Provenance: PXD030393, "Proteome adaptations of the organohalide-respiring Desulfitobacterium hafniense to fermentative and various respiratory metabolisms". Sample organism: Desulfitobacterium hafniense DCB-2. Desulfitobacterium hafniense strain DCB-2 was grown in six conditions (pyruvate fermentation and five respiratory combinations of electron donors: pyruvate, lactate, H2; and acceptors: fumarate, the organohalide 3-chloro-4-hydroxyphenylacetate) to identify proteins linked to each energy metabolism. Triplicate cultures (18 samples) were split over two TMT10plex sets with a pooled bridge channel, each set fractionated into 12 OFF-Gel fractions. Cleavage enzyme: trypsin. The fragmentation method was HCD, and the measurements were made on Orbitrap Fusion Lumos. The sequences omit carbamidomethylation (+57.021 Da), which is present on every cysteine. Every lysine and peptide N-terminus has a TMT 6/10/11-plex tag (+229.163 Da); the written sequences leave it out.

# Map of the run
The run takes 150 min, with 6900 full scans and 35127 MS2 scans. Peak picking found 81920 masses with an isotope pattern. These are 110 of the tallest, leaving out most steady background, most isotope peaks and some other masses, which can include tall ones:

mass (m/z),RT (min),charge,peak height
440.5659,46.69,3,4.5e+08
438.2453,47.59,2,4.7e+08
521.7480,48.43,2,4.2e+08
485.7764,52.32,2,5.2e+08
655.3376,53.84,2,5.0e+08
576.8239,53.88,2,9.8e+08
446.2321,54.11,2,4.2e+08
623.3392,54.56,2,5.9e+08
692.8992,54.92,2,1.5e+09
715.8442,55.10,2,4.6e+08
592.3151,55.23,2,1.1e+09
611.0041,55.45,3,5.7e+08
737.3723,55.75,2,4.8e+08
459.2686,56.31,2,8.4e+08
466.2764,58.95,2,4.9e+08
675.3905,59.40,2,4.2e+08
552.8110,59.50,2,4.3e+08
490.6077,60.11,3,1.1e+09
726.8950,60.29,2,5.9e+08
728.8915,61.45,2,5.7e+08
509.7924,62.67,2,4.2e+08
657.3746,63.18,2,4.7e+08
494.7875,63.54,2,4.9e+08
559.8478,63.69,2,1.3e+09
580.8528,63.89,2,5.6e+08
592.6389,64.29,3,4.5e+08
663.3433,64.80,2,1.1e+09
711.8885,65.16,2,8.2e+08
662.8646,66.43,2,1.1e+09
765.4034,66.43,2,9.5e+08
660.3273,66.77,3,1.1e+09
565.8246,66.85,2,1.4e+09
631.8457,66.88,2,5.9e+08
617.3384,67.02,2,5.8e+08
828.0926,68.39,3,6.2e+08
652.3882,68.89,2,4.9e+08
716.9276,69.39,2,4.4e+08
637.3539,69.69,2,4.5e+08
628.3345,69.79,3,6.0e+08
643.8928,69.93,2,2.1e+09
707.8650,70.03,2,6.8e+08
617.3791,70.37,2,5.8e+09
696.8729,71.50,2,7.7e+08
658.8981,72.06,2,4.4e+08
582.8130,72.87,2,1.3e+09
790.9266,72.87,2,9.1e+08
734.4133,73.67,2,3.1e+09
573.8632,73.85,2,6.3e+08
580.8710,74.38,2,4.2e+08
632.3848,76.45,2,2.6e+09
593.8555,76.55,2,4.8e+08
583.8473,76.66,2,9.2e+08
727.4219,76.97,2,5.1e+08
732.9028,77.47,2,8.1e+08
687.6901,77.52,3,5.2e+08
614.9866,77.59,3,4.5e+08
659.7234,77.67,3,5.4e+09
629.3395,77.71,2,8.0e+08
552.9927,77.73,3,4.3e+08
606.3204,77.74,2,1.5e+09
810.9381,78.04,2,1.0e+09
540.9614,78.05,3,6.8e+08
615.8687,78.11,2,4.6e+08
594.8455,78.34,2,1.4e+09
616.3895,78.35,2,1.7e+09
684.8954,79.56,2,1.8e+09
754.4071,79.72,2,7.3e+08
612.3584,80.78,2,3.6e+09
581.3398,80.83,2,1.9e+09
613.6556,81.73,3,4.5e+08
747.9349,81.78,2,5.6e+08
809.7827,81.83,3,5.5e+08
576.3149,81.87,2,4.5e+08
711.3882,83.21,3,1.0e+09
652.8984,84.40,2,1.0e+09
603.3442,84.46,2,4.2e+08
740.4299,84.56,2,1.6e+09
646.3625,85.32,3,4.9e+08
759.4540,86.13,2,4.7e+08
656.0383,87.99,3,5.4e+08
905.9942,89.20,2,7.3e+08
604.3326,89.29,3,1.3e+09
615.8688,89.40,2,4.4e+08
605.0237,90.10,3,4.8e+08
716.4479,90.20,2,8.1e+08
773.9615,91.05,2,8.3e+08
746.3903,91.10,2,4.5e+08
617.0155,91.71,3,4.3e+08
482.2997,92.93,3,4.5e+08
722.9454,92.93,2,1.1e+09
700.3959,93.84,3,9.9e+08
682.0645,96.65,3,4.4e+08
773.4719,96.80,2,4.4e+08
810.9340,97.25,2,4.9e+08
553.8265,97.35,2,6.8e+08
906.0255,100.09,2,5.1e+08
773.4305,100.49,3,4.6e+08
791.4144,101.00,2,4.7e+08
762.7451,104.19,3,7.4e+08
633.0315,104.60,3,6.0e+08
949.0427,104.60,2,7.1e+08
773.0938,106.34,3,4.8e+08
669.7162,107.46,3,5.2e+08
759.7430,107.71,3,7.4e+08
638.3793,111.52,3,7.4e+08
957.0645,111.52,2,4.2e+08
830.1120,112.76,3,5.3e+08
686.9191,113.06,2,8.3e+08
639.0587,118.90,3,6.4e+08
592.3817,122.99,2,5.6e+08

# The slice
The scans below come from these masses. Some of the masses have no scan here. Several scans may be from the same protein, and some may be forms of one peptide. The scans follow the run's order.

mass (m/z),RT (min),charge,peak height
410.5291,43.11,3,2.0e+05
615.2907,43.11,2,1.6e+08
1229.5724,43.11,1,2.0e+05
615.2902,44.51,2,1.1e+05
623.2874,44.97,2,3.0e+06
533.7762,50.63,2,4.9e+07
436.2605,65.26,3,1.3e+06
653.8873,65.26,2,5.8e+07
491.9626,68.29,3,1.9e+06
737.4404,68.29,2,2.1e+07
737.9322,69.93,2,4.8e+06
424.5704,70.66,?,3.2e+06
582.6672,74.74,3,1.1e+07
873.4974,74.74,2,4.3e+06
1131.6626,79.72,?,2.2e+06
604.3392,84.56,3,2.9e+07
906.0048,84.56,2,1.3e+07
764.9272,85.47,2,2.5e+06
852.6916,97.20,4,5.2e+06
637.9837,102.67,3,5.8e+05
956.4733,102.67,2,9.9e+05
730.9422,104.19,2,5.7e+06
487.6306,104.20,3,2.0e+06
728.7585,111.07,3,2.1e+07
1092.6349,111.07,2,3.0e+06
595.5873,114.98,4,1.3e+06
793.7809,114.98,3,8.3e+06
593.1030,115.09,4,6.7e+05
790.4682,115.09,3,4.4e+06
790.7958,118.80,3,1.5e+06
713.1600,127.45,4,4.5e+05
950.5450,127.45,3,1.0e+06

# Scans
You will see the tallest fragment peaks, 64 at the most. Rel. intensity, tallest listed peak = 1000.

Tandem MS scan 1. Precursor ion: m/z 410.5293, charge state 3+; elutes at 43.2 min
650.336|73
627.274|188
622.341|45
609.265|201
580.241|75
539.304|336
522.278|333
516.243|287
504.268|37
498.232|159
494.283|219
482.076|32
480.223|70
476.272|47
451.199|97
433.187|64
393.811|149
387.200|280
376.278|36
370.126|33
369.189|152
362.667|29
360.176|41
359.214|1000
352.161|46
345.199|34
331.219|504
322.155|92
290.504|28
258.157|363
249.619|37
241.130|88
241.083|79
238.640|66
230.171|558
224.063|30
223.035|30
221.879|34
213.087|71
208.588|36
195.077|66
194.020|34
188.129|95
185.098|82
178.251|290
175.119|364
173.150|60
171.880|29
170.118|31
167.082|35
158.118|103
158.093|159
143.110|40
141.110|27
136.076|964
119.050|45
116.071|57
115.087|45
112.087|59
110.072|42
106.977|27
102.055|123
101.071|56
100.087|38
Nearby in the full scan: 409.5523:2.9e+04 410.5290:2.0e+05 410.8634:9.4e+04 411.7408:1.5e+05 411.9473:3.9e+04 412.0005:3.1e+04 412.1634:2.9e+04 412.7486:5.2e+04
Interpreted peaks:
175.119: y1
322.155: y2
451.199: y3
580.241: y4
359.214: b1
522.278: b2
650.336: b3
158.093: y1-NH3
258.157: y2-CH4SO
387.200: y3-CH4SO
433.187: y3-H2O
516.243: y4-CH4SO
504.268: b2-H2O
331.219: a1
494.283: a2
622.341: a3
101.071: immonium Q
102.055: immonium E
112.087: immonium R-NH3
136.076: immonium Y
230.171: intact tag
Best match: EYQEEM[+15.9949]R
Probability correct: 99%
Protein: ATP synthase subunit b (atpF, Q24MN7)

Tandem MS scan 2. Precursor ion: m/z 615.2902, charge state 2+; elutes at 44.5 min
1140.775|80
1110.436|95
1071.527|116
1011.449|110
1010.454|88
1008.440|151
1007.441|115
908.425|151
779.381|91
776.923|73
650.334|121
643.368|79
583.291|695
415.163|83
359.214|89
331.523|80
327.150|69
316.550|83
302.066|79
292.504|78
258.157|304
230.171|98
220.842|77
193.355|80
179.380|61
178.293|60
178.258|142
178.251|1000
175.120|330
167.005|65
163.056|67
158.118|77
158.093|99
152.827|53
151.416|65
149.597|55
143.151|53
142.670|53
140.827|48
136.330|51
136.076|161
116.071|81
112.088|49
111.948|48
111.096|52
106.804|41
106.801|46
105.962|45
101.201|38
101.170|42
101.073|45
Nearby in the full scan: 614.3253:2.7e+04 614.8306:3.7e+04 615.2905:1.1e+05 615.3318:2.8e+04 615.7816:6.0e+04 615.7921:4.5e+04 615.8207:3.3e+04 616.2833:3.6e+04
The same neutral mass as scan 1, in a different charge state. The peaks in common include that scan's b1, b3 and y1.
Interpreted peaks:
175.120: y1
359.214: b1
650.334: b3
779.381: b4
908.425: b5
158.093: y1-NH3
258.157: y2-CH4SO
583.291: prec-CH4SO^2
101.073: immonium Q
112.088: immonium R-NH3
136.076: immonium Y
230.171: intact tag
Best match: EYQEEM[+15.9949]R
Probability correct: 98%
Protein: ATP synthase subunit b (atpF, Q24MN7)

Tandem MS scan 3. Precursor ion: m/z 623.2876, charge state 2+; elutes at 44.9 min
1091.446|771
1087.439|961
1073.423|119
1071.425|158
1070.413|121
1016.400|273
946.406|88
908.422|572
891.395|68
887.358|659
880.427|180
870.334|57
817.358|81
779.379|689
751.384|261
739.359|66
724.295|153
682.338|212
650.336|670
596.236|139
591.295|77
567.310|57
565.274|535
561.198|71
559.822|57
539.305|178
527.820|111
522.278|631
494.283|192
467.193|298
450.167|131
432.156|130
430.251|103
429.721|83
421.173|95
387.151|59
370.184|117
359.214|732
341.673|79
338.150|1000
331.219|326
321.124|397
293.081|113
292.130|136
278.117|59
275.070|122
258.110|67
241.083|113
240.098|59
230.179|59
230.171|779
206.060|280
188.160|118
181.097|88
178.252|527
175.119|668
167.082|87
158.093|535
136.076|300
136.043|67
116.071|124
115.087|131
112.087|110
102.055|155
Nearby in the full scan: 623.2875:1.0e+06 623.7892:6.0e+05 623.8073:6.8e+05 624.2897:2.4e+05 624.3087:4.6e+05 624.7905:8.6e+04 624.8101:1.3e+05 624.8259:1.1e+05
Against scan 1, this peptide measures about 15.99 Da heavier. The peaks in common include scan 1's b1, b2, b3 and y1. Shifted by that mass: scan 1's y2 to 338.150, y3 to 467.193, y4 to 596.236.
Interpreted peaks:
175.119: y1
338.150: y2
467.193: y3
596.236: y4
724.295: y5
887.358: y6
359.214: b1
522.278: b2
650.336: b3
779.379: b4
908.422: b5
158.093: y1-NH3
321.124: y2-NH3
450.167: y3-NH3
870.334: y6-NH3
891.395: b5-NH3
331.219: a1
494.283: a2
751.384: a4
880.427: a5
240.098: internal-QE-H2O
258.110: internal-QE
275.070: internal-EM[+31.9898]-H2O
292.130: internal-YQ
293.081: internal-EM[+31.9898]
387.151: internal-QEE
421.173: internal-YQE
102.055: immonium E
112.087: immonium R-NH3
136.076: immonium Y
230.171: intact tag
Best match: EYQEEM[+31.9898]R
Probability correct: 90%
Protein: ATP synthase subunit b (atpF, Q24MN7)

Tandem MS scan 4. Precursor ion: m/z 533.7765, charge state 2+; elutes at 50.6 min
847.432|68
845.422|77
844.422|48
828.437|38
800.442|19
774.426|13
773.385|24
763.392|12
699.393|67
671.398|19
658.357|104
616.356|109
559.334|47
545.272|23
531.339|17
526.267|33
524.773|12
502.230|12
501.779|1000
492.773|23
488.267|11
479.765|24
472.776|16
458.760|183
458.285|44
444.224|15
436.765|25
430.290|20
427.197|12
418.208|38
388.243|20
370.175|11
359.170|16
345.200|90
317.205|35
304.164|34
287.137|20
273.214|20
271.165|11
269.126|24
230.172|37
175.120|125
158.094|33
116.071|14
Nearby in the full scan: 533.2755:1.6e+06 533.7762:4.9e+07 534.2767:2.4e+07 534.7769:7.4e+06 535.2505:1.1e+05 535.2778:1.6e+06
Interpreted peaks:
175.120: y1
304.164: y2
345.200: b1
458.285: b2
559.334: b3
616.356: b4
763.392: b5
158.094: y1-NH3
287.137: y2-NH3
444.224: y4-CH4SO
545.272: y5-CH4SO
658.357: y6-CH4SO
699.393: b5-CH4SO
828.437: b6-CH4SO
317.205: a1
430.290: a2
531.339: a3
501.779: prec-CH4SO^2
524.773: prec-H2O^2
230.172: intact tag
Best match: DLTGM[+15.9949]ER
Probability correct: 99%
Protein: Ig domain protein (Dhaf_4481, B8FWI4)

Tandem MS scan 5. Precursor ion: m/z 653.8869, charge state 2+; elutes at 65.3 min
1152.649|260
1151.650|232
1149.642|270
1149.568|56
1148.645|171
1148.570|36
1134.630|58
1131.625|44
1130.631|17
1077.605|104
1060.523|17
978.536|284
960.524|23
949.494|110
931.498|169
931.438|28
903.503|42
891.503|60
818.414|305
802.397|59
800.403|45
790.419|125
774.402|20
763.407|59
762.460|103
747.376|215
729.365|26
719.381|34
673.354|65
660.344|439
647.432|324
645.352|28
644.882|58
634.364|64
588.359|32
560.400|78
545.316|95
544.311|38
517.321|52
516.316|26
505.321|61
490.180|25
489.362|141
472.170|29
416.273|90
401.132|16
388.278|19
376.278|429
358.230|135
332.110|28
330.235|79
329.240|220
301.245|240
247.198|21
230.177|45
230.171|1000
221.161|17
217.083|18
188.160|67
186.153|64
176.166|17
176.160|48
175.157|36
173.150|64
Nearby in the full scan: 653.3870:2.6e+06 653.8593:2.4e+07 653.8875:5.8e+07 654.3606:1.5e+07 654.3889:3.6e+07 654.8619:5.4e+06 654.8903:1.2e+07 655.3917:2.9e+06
Interpreted peaks:
376.278: y1
489.362: y2
560.400: y3
647.432: y4
762.460: y5
891.503: y6
978.536: y7
329.240: b1
416.273: b2
545.316: b3
660.344: b4
747.376: b5
818.414: b6
931.498: b7
960.524: y7-H2O
729.365: b5-H2O
800.403: b6-H2O
301.245: a1
388.278: a2
517.321: a3
719.381: a5
790.419: a6
903.503: a7
644.882: prec-H2O^2
217.083: internal-SE
332.110: internal-SED
230.171: intact tag
Best match: VSEDSAIK
Probability correct: 99%
Protein: Ig domain protein (Dhaf_4481, B8FWI4)

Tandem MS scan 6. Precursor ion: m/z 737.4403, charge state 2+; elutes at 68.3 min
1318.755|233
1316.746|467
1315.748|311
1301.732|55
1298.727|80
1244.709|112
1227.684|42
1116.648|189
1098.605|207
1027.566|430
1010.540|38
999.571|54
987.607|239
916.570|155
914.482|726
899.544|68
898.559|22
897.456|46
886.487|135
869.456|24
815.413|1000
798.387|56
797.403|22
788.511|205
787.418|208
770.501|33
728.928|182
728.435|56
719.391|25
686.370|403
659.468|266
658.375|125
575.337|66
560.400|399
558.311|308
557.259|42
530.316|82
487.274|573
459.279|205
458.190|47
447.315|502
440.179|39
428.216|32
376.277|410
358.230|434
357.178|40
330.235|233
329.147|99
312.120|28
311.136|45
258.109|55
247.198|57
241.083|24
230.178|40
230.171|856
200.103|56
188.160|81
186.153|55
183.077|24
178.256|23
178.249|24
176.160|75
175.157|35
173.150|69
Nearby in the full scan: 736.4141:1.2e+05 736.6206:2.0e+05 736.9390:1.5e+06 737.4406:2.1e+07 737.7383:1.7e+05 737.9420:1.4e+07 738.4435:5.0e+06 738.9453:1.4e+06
Interpreted peaks:
376.277: y1
447.315: y2
560.400: y3
659.468: y4
330.235: y4^2
788.511: y5
916.570: y6
987.607: y7
1116.648: y8
358.230: b1
487.274: b2
558.311: b3
686.370: b4
815.413: b5
914.482: b6
1027.566: b7
1098.605: b8
770.501: y5-H2O
898.559: y6-H2O
899.544: y6-NH3
797.403: b5-H2O
798.387: b5-NH3
897.456: b6-NH3
1010.540: b7-NH3
459.279: a2
530.316: a3
658.375: a4
787.418: a5
886.487: a6
999.571: a7
728.435: prec-H2O^2
728.928: prec-NH3^2
200.103: internal-AQ
258.109: internal-QE
311.136: internal-EAQ-H2O
329.147: internal-EAQ
357.178: internal-QEV
428.216: internal-AQEV
458.190: internal-EAQE
230.171: intact tag
Best match: QEAQEVIAK
Probability correct: 99%
Protein: ATP synthase subunit b (atpF, Q24MN7)

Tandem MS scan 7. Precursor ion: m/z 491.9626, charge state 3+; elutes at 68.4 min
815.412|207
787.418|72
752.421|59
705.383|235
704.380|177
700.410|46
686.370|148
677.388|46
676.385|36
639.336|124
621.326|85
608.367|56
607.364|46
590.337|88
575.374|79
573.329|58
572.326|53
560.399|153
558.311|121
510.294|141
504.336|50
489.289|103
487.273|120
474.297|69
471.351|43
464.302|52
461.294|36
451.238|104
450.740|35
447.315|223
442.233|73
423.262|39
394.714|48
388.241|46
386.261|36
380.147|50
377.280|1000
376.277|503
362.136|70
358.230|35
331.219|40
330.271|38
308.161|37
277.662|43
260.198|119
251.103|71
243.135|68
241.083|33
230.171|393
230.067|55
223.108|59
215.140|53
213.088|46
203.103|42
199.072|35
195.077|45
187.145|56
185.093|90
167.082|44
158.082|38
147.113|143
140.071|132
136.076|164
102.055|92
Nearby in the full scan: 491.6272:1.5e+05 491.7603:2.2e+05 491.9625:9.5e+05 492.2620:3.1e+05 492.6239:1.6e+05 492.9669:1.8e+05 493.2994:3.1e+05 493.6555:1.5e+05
Same neutral mass as scan 6, at another charge and at about the same time. Shared peaks include that scan's b1, b2, b3, b4, b5, y1, y2 and y3.
Interpreted peaks:
376.277: y1
447.315: y2
560.399: y3
358.230: b1
487.273: b2
558.311: b3
686.370: b4
815.412: b5
787.418: a5
102.055: immonium E
230.171: intact tag
Best match: QEAQEVIAK
Probability correct: 99%
Protein: ATP synthase subunit b (atpF, Q24MN7)

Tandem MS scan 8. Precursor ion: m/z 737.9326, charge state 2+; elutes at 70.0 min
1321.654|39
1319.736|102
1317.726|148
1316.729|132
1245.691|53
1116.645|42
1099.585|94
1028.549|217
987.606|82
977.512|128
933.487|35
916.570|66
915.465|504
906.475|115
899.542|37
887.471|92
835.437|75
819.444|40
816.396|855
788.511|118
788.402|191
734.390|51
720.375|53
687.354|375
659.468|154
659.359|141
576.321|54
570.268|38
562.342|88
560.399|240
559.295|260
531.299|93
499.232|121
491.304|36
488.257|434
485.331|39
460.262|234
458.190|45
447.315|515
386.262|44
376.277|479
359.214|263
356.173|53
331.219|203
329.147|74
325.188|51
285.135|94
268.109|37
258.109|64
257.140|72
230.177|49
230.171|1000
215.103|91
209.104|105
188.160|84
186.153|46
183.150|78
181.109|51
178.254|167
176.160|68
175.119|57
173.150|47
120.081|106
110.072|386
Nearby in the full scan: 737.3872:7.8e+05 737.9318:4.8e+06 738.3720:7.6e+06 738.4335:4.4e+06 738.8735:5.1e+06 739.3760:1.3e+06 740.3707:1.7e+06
Against scan 6, this peptide measures about 0.98 Da heavier. Shared peaks include scan 6's y1, y2, y3, y4, y5, y6, y7 and y8. Moved by the same mass: that scan's b1 to 359.214, b2 to 488.257, b3 to 559.295, b4 to 687.354, b5 to 816.396.
Interpreted peaks:
376.277: y1
447.315: y2
560.399: y3
659.468: y4
788.511: y5
916.570: y6
987.606: y7
1116.645: y8
359.214: b1
488.257: b2
559.295: b3
687.354: b4
816.396: b5
915.465: b6
1028.549: b7
1099.585: b8
899.542: y6-NH3
331.219: a1
460.262: a2
531.299: a3
659.359: a4
788.402: a5
887.471: a6
258.109: internal-QE
329.147: internal-EAQ
458.190: internal-EAQE
230.171: intact tag
Best match: Q[+0.9840]EAQEVIAK
Probability correct: 99%
Protein: ATP synthase subunit b (atpF, Q24MN7)

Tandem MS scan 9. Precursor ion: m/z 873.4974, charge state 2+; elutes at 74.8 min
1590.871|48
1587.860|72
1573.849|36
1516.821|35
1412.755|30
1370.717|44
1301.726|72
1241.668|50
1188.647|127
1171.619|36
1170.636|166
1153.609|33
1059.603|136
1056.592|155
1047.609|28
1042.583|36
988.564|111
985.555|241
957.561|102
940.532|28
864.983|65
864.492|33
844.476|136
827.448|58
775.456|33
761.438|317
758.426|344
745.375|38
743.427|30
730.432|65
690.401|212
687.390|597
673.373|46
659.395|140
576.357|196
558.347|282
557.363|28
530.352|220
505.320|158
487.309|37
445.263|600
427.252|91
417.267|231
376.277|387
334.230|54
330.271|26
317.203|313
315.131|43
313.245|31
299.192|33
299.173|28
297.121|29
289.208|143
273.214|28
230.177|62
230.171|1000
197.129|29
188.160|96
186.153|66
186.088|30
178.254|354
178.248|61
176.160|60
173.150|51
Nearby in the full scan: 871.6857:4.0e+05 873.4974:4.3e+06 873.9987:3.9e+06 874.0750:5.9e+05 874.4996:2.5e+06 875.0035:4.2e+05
Interpreted peaks:
376.277: y1
505.320: y2
576.357: y3
690.401: y4
761.438: y5
988.564: y7
1059.603: y8
1188.647: y9
1301.726: y10
317.203: b1
445.263: b2
558.347: b3
687.390: b4
758.426: b5
985.555: b7
1056.592: b8
1170.636: b9
1241.668: b10
1370.717: b11
487.309: y2-H2O
673.373: y4-NH3
743.427: y5-H2O
1042.583: y8-NH3
1171.619: y9-NH3
1412.755: y11-NH3
427.252: b2-H2O
1153.609: b9-NH3
289.208: a1
417.267: a2
530.352: a3
659.395: a4
730.432: a5
957.561: a7
864.492: prec-H2O^2
864.983: prec-NH3^2
186.088: internal-AN
297.121: internal-EAN-H2O
299.173: internal-ANI
315.131: internal-EAN
230.171: intact tag
Best match: SQIEANIANAEK
Probability correct: 99%
Protein: ATP synthase subunit b (atpF, Q24MN7)

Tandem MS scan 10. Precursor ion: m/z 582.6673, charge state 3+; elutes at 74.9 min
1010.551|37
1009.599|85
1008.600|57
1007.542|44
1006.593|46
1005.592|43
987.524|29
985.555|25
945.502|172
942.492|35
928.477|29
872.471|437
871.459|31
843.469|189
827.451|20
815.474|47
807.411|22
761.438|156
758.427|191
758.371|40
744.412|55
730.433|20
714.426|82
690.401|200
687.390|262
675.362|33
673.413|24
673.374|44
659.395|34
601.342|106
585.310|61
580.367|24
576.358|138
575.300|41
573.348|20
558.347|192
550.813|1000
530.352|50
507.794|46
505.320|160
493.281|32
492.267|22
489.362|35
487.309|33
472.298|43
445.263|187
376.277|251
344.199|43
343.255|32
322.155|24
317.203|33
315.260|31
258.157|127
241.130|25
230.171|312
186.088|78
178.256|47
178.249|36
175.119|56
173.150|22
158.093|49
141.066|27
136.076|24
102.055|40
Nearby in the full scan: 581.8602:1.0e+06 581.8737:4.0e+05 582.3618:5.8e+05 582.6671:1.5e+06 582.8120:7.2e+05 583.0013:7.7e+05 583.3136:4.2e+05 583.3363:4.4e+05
The same neutral mass as scan 9, in a different charge state and at about the same time. Shared peaks include scan 9's b4, b5, b7, y1, y2, y3, y4 and y5.
Interpreted peaks:
376.277: y1
505.320: y2
576.358: y3
690.401: y4
761.438: y5
317.203: b1
445.263: b2
558.347: b3
687.390: b4
758.427: b5
872.471: b6
985.555: b7
487.309: y2-H2O
673.374: y4-NH3
744.412: y5-NH3
530.352: a3
659.395: a4
730.433: a5
158.093: internal-AN-CO
186.088: internal-AN
102.055: immonium E
230.171: intact tag
Best match: SQIEANIANAEK
Probability correct: 99%
Protein: ATP synthase subunit b (atpF, Q24MN7)

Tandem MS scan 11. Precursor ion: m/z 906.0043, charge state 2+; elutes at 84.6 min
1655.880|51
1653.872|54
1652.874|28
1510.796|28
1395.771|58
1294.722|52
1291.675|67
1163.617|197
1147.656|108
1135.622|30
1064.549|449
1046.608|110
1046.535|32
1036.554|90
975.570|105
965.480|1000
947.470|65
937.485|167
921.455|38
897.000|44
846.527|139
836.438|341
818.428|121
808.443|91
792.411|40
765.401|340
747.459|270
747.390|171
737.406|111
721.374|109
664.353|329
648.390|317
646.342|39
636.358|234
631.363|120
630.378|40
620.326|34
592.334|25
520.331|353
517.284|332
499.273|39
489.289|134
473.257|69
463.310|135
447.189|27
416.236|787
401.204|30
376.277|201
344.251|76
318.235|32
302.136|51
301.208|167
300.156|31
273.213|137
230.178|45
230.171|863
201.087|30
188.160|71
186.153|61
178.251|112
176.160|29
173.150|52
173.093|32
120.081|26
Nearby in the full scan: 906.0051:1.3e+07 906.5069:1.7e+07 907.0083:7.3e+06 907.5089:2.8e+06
Interpreted peaks:
376.277: y1
463.310: y2
520.331: y3
648.390: y4
747.459: y5
846.527: y6
975.570: y7
1046.608: y8
1147.656: y9
1294.722: y10
1395.771: y11
1510.796: y12
301.208: b1
416.236: b2
517.284: b3
664.353: b4
765.401: b5
836.438: b6
965.480: b7
1064.549: b8
1163.617: b9
1291.675: b10
630.378: y4-H2O
631.363: y4-NH3
499.273: b3-H2O
646.342: b4-H2O
747.390: b5-H2O
818.428: b6-H2O
947.470: b7-H2O
1046.535: b8-H2O
273.213: a1
489.289: a3
636.358: a4
737.406: a5
808.443: a6
937.485: a7
1036.554: a8
1135.622: a9
897.000: prec-H2O^2
173.093: internal-TA
201.087: internal-AE
300.156: internal-AEV
302.136: internal-TAE
401.204: internal-TAEV
120.081: immonium F
230.171: intact tag
Best match: ADTFTAEVVQGSK
Probability correct: 99%
Protein: Ig domain protein (Dhaf_4481, B8FWI4)

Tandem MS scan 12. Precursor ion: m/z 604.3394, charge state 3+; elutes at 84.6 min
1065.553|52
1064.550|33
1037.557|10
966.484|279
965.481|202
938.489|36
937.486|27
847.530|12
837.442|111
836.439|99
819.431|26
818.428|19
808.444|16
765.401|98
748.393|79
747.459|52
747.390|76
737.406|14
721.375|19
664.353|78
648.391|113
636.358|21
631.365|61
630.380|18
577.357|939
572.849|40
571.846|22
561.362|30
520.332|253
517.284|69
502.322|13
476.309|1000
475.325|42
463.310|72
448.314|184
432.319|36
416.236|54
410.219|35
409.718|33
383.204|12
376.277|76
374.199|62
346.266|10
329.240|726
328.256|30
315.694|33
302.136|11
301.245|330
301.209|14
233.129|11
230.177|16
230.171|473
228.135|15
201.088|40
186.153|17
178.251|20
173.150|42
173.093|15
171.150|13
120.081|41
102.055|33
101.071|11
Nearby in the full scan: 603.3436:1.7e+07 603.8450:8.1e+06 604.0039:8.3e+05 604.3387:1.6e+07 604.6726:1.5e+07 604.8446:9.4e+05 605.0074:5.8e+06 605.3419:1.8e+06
Same neutral mass as scan 11, at another charge and at about the same time. Recurring here: that scan's b6, b7, b8, y1, y2, y3, y4 and y5.
Interpreted peaks:
376.277: y1
463.310: y2
520.332: y3
648.391: y4
747.459: y5
301.209: b1
416.236: b2
517.284: b3
664.353: b4
765.401: b5
836.439: b6
965.481: b7
1064.550: b8
502.322: y3-H2O
630.380: y4-H2O
631.365: y4-NH3
315.694: y4-H2O^2
747.390: b5-H2O
818.428: b6-H2O
636.358: a4
737.406: a5
808.444: a6
937.486: a7
302.136: internal-TAE
101.071: immonium Q
102.055: immonium E
120.081: immonium F
230.171: intact tag
Best match: ADTFTAEVVQGSK
Probability correct: 99%
Protein: Ig domain protein (Dhaf_4481, B8FWI4)

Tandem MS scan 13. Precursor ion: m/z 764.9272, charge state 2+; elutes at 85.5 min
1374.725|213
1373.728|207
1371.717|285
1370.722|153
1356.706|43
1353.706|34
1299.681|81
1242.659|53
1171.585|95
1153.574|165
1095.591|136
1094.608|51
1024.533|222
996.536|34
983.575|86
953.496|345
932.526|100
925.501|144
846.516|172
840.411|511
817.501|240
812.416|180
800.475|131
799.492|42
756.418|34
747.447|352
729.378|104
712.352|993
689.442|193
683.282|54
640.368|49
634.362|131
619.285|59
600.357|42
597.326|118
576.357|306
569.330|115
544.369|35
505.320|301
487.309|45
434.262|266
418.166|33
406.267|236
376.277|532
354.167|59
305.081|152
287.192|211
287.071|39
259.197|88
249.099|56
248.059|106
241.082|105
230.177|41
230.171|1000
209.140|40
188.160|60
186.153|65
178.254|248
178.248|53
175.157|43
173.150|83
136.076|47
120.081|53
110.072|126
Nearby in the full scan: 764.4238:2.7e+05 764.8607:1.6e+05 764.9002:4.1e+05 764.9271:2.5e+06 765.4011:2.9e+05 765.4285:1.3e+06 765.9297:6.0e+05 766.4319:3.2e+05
Interpreted peaks:
376.277: y1
505.320: y2
576.357: y3
689.442: y4
817.501: y5
932.526: y6
1095.591: y7
1242.659: y8
287.192: b1
434.262: b2
597.326: b3
712.352: b4
840.411: b5
953.496: b6
1024.533: b7
1153.574: b8
487.309: y2-H2O
799.492: y5-H2O
800.475: y5-NH3
259.197: a1
406.267: a2
569.330: a3
812.416: a5
925.501: a6
996.536: a7
756.418: prec-NH3^2
120.081: immonium F
136.076: immonium Y
230.171: intact tag
Best match: GFYDQLAEK
Probability correct: 99%
Protein: Ig domain protein (Dhaf_4481, B8FWI4)

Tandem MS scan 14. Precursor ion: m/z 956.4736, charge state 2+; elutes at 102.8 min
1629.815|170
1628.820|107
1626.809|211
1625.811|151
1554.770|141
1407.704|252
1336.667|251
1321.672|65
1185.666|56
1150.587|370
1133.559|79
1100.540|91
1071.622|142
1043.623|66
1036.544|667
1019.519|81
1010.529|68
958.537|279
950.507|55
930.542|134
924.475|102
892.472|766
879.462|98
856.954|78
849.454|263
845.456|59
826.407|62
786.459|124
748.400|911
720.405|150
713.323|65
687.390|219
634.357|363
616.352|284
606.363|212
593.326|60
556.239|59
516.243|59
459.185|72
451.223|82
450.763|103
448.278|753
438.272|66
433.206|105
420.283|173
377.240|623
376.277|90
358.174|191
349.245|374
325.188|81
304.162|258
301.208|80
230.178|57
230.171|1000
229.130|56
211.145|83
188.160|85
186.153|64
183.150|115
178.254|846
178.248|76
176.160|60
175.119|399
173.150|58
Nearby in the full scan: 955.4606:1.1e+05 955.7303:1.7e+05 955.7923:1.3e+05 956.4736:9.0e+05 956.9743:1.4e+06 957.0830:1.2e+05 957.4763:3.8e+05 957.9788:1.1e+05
Interpreted peaks:
175.119: y1
304.162: y2
433.206: y3
377.240: b1
448.278: b2
634.357: b3
748.400: b4
845.456: b5
958.537: b6
1071.622: b7
1185.666: b8
516.243: y4-CH4SO
1100.540: y9-CH4SO
616.352: b3-H2O
349.245: a1
420.283: a2
606.363: a3
720.405: a4
930.542: a6
1043.623: a7
924.475: prec-CH4SO^2
325.188: internal-NPL
438.272: internal-NPLI
230.171: intact tag
Best match: FAWNPLINM[+15.9949]M[+15.9949]EER
Probability correct: 99%
Protein: ATP synthase subunit b (atpF, Q24MN7)

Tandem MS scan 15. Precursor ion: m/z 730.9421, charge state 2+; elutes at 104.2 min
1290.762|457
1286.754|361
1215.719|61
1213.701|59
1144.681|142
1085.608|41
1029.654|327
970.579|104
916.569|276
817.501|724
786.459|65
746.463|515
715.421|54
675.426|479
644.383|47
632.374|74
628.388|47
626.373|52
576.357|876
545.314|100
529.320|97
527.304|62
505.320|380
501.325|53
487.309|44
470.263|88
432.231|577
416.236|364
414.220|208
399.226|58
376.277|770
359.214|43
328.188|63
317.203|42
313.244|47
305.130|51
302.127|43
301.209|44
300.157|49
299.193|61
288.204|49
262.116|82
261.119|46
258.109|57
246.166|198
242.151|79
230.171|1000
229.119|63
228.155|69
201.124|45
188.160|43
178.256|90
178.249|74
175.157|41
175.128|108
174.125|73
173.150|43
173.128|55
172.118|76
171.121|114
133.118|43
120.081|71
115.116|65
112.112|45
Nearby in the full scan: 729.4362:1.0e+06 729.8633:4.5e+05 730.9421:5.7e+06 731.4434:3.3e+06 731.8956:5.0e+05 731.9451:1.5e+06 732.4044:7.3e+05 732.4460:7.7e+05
Interpreted peaks:
376.277: y1
505.320: y2
576.357: y3
675.426: y4
746.463: y5
301.209: b1
416.236: b2
529.320: b3
715.421: b5
786.459: b6
1085.608: b9
487.309: y2-H2O
501.325: a3
242.151: internal-AVA
300.157: internal-VAE
230.171: intact tag
Best match: ADLSVAVAEK
Probability correct: 99%
Protein: ATP synthase subunit b (atpF, Q24MN7)

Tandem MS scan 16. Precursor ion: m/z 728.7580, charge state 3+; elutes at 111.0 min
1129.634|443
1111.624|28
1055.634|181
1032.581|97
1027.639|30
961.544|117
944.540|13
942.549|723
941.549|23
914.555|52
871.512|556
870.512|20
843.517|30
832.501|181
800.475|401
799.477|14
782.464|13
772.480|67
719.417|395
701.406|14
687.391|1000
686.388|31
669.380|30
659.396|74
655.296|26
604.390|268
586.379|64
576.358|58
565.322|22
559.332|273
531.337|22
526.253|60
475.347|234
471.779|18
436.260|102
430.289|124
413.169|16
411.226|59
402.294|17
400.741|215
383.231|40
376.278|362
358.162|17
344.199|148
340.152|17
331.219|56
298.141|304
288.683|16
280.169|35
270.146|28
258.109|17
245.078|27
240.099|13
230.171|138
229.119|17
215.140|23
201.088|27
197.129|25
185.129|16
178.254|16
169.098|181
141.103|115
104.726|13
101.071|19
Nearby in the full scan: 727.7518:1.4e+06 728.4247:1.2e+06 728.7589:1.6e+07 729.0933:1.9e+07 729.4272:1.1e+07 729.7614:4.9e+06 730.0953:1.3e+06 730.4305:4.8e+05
Interpreted peaks:
376.278: y1
475.347: y2
604.390: y3
719.417: y4
832.501: y5
961.544: y6
1032.581: y7
1129.634: y8
565.322: y8^2
331.219: b1
430.289: b2
559.332: b3
687.391: b4
800.475: b5
871.512: b6
942.549: b7
1055.634: b8
586.379: y3-H2O
701.406: y4-H2O
1111.624: y8-H2O
669.380: b4-H2O
782.464: b5-H2O
402.294: a2
531.337: a3
659.396: a4
772.480: a5
843.517: a6
914.555: a7
1027.639: a8
141.103: internal-PA-CO
169.098: internal-PA
185.129: internal-LA
201.088: internal-AE
229.119: internal-VE
240.099: internal-EQ-H2O
245.078: internal-DE
258.109: internal-EQ
298.141: internal-PAE
340.152: internal-EID-H2O
358.162: internal-EID
411.226: internal-LPAE
526.253: internal-PAEID
655.296: internal-PAEIDE
101.071: immonium Q
230.171: intact tag
Best match: TVEQLAALPAEIDEVK
Probability correct: 99%
Protein: Ig domain protein (Dhaf_4481, B8FWI4)

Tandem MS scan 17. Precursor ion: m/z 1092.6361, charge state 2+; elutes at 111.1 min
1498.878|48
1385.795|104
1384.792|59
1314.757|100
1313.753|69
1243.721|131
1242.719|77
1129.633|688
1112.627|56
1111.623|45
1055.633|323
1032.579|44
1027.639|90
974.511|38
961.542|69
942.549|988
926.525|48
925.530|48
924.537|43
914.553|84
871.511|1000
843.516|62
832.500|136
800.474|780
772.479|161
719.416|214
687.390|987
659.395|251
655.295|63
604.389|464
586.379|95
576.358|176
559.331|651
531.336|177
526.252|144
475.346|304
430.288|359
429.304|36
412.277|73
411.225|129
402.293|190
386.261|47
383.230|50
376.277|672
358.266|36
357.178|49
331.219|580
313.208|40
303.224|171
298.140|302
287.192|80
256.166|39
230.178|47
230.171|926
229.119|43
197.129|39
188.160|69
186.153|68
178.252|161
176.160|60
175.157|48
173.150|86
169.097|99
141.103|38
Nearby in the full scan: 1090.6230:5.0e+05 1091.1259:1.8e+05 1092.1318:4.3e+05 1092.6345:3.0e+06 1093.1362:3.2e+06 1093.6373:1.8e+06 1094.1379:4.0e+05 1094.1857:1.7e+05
The same neutral mass as scan 16, at another charge and at about the same time. Recurring here: that scan's y1, y2, y3, y4, y5, y6, y7 and y8.
Interpreted peaks:
376.277: y1
475.346: y2
604.389: y3
719.416: y4
832.500: y5
961.542: y6
1032.579: y7
1129.633: y8
1242.719: y9
1313.753: y10
1384.792: y11
331.219: b1
430.288: b2
559.331: b3
687.390: b4
800.474: b5
871.511: b6
942.549: b7
1055.633: b8
358.266: y1-H2O
586.379: y3-H2O
1111.623: y8-H2O
412.277: b2-H2O
924.537: b7-H2O
925.530: b7-NH3
303.224: a1
402.293: a2
531.336: a3
659.395: a4
772.479: a5
843.516: a6
914.553: a7
1027.639: a8
141.103: internal-PA-CO
169.097: internal-PA
229.119: internal-VE
256.166: internal-LAA
298.140: internal-PAE
357.178: internal-VEQ
411.225: internal-LPAE
526.252: internal-PAEID
655.295: internal-PAEIDE
230.171: intact tag
926.525: b7-NH3 13C
1112.627: y8-H2O 13C
1314.757: y10 13C
Best match: TVEQLAALPAEIDEVK
Probability correct: 99%
Protein: Ig domain protein (Dhaf_4481, B8FWI4)

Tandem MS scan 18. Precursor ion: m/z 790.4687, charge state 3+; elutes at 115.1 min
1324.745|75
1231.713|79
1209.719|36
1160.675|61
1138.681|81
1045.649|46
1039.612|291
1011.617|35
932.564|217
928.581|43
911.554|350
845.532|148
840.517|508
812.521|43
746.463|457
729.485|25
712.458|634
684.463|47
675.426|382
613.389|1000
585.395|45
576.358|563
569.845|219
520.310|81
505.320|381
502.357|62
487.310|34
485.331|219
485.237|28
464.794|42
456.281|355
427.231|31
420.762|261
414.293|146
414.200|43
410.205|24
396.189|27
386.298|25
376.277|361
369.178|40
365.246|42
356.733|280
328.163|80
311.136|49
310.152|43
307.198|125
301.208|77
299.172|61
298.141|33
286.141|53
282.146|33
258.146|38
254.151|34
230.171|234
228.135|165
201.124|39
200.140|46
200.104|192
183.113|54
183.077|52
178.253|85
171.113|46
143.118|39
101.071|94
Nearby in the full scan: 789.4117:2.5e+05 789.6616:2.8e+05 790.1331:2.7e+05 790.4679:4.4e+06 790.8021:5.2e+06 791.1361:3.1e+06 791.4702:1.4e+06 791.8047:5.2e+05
Compared with scan 15, this peptide measures about 908.51 Da heavier. Recurring here: scan 15's b1, y1, y2, y3, y4 and y5. Shifted by that mass: that scan's b2 to 1324.745 (b11 here).
Interpreted peaks:
376.277: y1
505.320: y2
576.358: y3
675.426: y4
746.463: y5
845.532: y6
932.564: y7
1045.649: y8
1160.675: y9
1231.713: y10
301.208: b1
414.293: b2
485.331: b3
613.389: b4
712.458: b5
840.517: b6
911.554: b7
1039.612: b8
1138.681: b9
1209.719: b10
1324.745: b11
487.310: y2-H2O
386.298: a2
585.395: a4
684.463: a5
812.521: a6
1011.617: a8
143.118: internal-VA-CO
171.113: internal-VA
183.113: internal-LS-H2O
200.104: internal-AQ
200.140: internal-QV-CO
201.124: internal-LS
228.135: internal-QV
258.146: internal-SVA
286.141: internal-VAD
299.172: internal-AQV
328.163: internal-QAQ
414.200: internal-QVAD
427.231: internal-AQVQ
101.071: immonium Q
230.171: intact tag
Best match: AIAQVQAQVADLSVAVAEK
Probability correct: 99%
Protein: ATP synthase subunit b (atpF, Q24MN7)

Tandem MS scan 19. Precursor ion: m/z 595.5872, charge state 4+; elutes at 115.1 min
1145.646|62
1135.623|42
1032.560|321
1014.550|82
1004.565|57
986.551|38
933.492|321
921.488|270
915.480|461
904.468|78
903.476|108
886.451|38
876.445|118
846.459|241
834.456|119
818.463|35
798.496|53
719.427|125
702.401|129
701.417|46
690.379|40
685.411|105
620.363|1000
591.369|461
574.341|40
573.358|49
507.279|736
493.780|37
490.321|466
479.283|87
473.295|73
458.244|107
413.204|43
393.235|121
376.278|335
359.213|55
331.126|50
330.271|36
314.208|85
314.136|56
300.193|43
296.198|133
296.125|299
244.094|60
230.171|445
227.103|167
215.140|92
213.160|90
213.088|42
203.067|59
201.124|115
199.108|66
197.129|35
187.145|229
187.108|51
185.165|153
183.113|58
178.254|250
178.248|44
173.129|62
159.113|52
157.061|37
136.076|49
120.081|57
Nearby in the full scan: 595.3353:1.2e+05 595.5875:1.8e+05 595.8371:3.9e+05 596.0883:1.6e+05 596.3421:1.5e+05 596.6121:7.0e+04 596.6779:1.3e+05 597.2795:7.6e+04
Interpreted peaks:
376.278: y1
490.321: y2
591.369: y3
719.427: y4
834.456: y5
921.488: y6
1135.623: y8
393.235: b1
507.279: b2
620.363: b3
846.459: b5
933.492: b6
1032.560: b7
1145.646: b8
473.295: y2-NH3
573.358: y3-H2O
574.341: y3-NH3
701.417: y4-H2O
702.401: y4-NH3
903.476: y6-H2O
904.468: y6-NH3
915.480: b6-H2O
1014.550: b7-H2O
479.283: a2
818.463: a5
1004.565: a7
159.113: internal-SV-CO
173.129: internal-VT-CO
183.113: internal-VT-H2O
185.165: internal-VI-CO
187.108: internal-SV
187.145: internal-TL-CO
197.129: internal-TL-H2O
199.108: internal-PE-CO
201.124: internal-VT
203.067: internal-SD
213.160: internal-VI
215.140: internal-TL
227.103: internal-PE
244.094: internal-DQ
296.125: internal-PES-H2O
296.198: internal-IVT-H2O
300.193: internal-SVI
314.136: internal-PES
314.208: internal-IVT
331.126: internal-SDQ
413.204: internal-PESV
136.076: immonium Y
230.171: intact tag
Best match: YNLPESVIVTLSDQTNK
Probability correct: 99%
Protein: Ig domain protein (Dhaf_4481, B8FWI4)

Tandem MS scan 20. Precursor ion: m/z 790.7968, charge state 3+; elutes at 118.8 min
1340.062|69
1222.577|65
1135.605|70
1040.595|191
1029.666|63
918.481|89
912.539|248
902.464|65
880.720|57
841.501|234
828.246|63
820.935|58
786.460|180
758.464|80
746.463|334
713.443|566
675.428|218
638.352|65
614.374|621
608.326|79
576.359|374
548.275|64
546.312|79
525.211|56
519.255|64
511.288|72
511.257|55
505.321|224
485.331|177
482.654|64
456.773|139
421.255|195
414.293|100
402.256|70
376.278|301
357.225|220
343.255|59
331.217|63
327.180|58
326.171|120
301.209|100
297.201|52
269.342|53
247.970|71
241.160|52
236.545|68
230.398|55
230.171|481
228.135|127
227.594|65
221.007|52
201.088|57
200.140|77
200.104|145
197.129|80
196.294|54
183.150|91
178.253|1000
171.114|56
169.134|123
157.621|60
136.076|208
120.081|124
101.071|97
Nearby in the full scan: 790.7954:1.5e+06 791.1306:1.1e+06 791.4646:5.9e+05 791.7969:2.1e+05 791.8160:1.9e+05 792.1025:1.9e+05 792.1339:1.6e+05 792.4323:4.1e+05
Against scan 18, this peptide measures about 0.98 Da heavier. Recurring here: scan 18's b1, b2, b3, y1, y2, y3, y4 and y5. Shifted by that mass: that scan's b4 to 614.374, b5 to 713.443, b6 to 841.501, b7 to 912.539, b8 to 1040.595.
Interpreted peaks:
376.278: y1
505.321: y2
576.359: y3
675.428: y4
746.463: y5
301.209: b1
414.293: b2
485.331: b3
614.374: b4
713.443: b5
841.501: b6
912.539: b7
1040.595: b8
101.071: immonium Q
230.171: intact tag
Best match: AIAQ[+0.9840]VQAQVADLSVAVAEK
Probability correct: 99%
Protein: ATP synthase subunit b (atpF, Q24MN7)

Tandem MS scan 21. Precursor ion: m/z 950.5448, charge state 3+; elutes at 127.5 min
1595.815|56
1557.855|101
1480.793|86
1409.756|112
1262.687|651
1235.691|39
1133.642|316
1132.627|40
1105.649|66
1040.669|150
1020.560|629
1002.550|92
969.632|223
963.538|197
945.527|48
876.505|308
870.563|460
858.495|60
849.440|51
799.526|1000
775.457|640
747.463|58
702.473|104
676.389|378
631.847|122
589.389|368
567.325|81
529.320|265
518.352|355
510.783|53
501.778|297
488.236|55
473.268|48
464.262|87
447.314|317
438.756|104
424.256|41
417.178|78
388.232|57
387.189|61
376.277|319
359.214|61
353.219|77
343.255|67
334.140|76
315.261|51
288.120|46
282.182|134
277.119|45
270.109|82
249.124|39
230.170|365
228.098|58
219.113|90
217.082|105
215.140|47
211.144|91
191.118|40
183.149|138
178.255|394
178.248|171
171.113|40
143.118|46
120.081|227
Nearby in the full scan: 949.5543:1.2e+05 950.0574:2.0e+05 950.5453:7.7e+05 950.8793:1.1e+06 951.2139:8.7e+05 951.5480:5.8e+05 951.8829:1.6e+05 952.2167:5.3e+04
Interpreted peaks:
376.277: y1
447.314: y2
518.352: y3
589.389: y4
702.473: y5
799.526: y6
870.563: y7
969.632: y8
1040.669: y9
359.214: b1
529.320: b3
676.389: b4
775.457: b5
876.505: b6
963.538: b7
1020.560: b8
1133.642: b9
1262.687: b10
1409.756: b11
1480.793: b12
1595.815: b13
858.495: b6-H2O
945.527: b7-H2O
1002.550: b8-H2O
747.463: a5
1105.649: a9
143.118: internal-GI-CO
171.113: internal-GI
183.149: internal-PI-CO
191.118: internal-FA-CO
211.144: internal-PI
215.140: internal-TL
217.082: internal-DT
219.113: internal-FA
249.124: internal-EF-CO
270.109: internal-ADT-H2O
277.119: internal-EF
282.182: internal-API
288.120: internal-ADT
334.140: internal-FAD
353.219: internal-APIA
387.189: internal-SGLE
424.256: internal-PIAAA
120.081: immonium F
230.170: intact tag
Best match: EGIFVTSGLEFADTLAVAPIAAAK
Probability correct: 99%
Protein: Ig domain protein (Dhaf_4481, B8FWI4)

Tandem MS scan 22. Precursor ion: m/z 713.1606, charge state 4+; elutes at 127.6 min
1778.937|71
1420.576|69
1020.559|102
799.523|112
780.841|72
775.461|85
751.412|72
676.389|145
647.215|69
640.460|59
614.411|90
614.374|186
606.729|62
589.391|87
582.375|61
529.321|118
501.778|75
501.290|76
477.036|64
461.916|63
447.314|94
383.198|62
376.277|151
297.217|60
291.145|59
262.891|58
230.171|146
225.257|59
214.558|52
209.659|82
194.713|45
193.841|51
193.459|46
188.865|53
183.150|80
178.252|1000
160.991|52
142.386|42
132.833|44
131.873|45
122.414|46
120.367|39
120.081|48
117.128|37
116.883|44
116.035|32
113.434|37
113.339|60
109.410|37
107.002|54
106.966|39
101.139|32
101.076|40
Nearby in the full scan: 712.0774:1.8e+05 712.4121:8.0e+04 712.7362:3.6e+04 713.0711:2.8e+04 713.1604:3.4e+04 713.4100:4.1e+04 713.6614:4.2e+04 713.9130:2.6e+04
Same neutral mass as scan 21, in a different charge state and at about the same time. Recurring here: that scan's b3, b4, b5, b8, y1, y2, y4 and y6.
Interpreted peaks:
376.277: y1
447.314: y2
589.391: y4
799.523: y6
529.321: b3
676.389: b4
775.461: b5
1020.559: b8
120.081: immonium F
230.171: intact tag
Best match: EGIFVTSGLEFADTLAVAPIAAAK
Probability correct: 90%
Protein: Ig domain protein (Dhaf_4481, B8FWI4)

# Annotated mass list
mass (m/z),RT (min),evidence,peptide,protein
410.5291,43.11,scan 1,EYQEEM[+15.9949]R,atpF
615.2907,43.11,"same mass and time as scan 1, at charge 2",EYQEEM[+15.9949]R,atpF
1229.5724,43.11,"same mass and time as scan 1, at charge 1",EYQEEM[+15.9949]R,atpF
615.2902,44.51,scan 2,EYQEEM[+15.9949]R,atpF
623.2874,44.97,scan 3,EYQEEM[+31.9898]R,atpF
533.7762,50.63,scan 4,DLTGM[+15.9949]ER,Ig domain protein (B8FWI4)
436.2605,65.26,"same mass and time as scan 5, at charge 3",VSEDSAIK,Ig domain protein (B8FWI4)
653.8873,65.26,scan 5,VSEDSAIK,Ig domain protein (B8FWI4)
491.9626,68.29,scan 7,QEAQEVIAK,atpF
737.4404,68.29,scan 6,QEAQEVIAK,atpF
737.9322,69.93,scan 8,Q[+0.9840]EAQEVIAK,atpF
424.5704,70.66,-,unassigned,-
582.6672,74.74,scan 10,SQIEANIANAEK,atpF
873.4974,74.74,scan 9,SQIEANIANAEK,atpF
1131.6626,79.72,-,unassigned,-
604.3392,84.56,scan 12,ADTFTAEVVQGSK,Ig domain protein (B8FWI4)
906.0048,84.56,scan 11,ADTFTAEVVQGSK,Ig domain protein (B8FWI4)
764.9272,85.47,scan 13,GFYDQLAEK,Ig domain protein (B8FWI4)
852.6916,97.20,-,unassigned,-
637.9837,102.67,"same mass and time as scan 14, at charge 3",FAWNPLINM[+15.9949]M[+15.9949]EER,atpF
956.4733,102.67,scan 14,FAWNPLINM[+15.9949]M[+15.9949]EER,atpF
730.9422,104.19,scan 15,ADLSVAVAEK,atpF
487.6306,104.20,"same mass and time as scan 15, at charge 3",ADLSVAVAEK,atpF
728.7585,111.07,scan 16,TVEQLAALPAEIDEVK,Ig domain protein (B8FWI4)
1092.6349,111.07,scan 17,TVEQLAALPAEIDEVK,Ig domain protein (B8FWI4)
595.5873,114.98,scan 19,YNLPESVIVTLSDQTNK,Ig domain protein (B8FWI4)
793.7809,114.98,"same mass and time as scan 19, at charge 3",YNLPESVIVTLSDQTNK,Ig domain protein (B8FWI4)
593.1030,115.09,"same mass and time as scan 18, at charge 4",AIAQVQAQVADLSVAVAEK,atpF
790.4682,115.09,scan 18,AIAQVQAQVADLSVAVAEK,atpF
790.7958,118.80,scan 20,AIAQ[+0.9840]VQAQVADLSVAVAEK,atpF
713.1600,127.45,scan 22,EGIFVTSGLEFADTLAVAPIAAAK,Ig domain protein (B8FWI4)
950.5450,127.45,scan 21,EGIFVTSGLEFADTLAVAPIAAAK,Ig domain protein (B8FWI4)

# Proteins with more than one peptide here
- Scans 1, 2, 3, 6, 7, 8, 9, 10, 14, 15, 18 and 20: 6 peptides of ATP synthase subunit b (atpF, Q24MN7). These scans cover residues 27-39, 41-52, 63-69, 73-81 and 119-137 of its 164 residues.
- Scans 4, 5, 11, 12, 13, 16, 17, 19, 21 and 22: 7 peptides of Ig domain protein (Dhaf_4481, B8FWI4). These scans cover residues 154-177, 315-330, 403-432, 472-479, 522-528 and 618-626 of its 637 residues.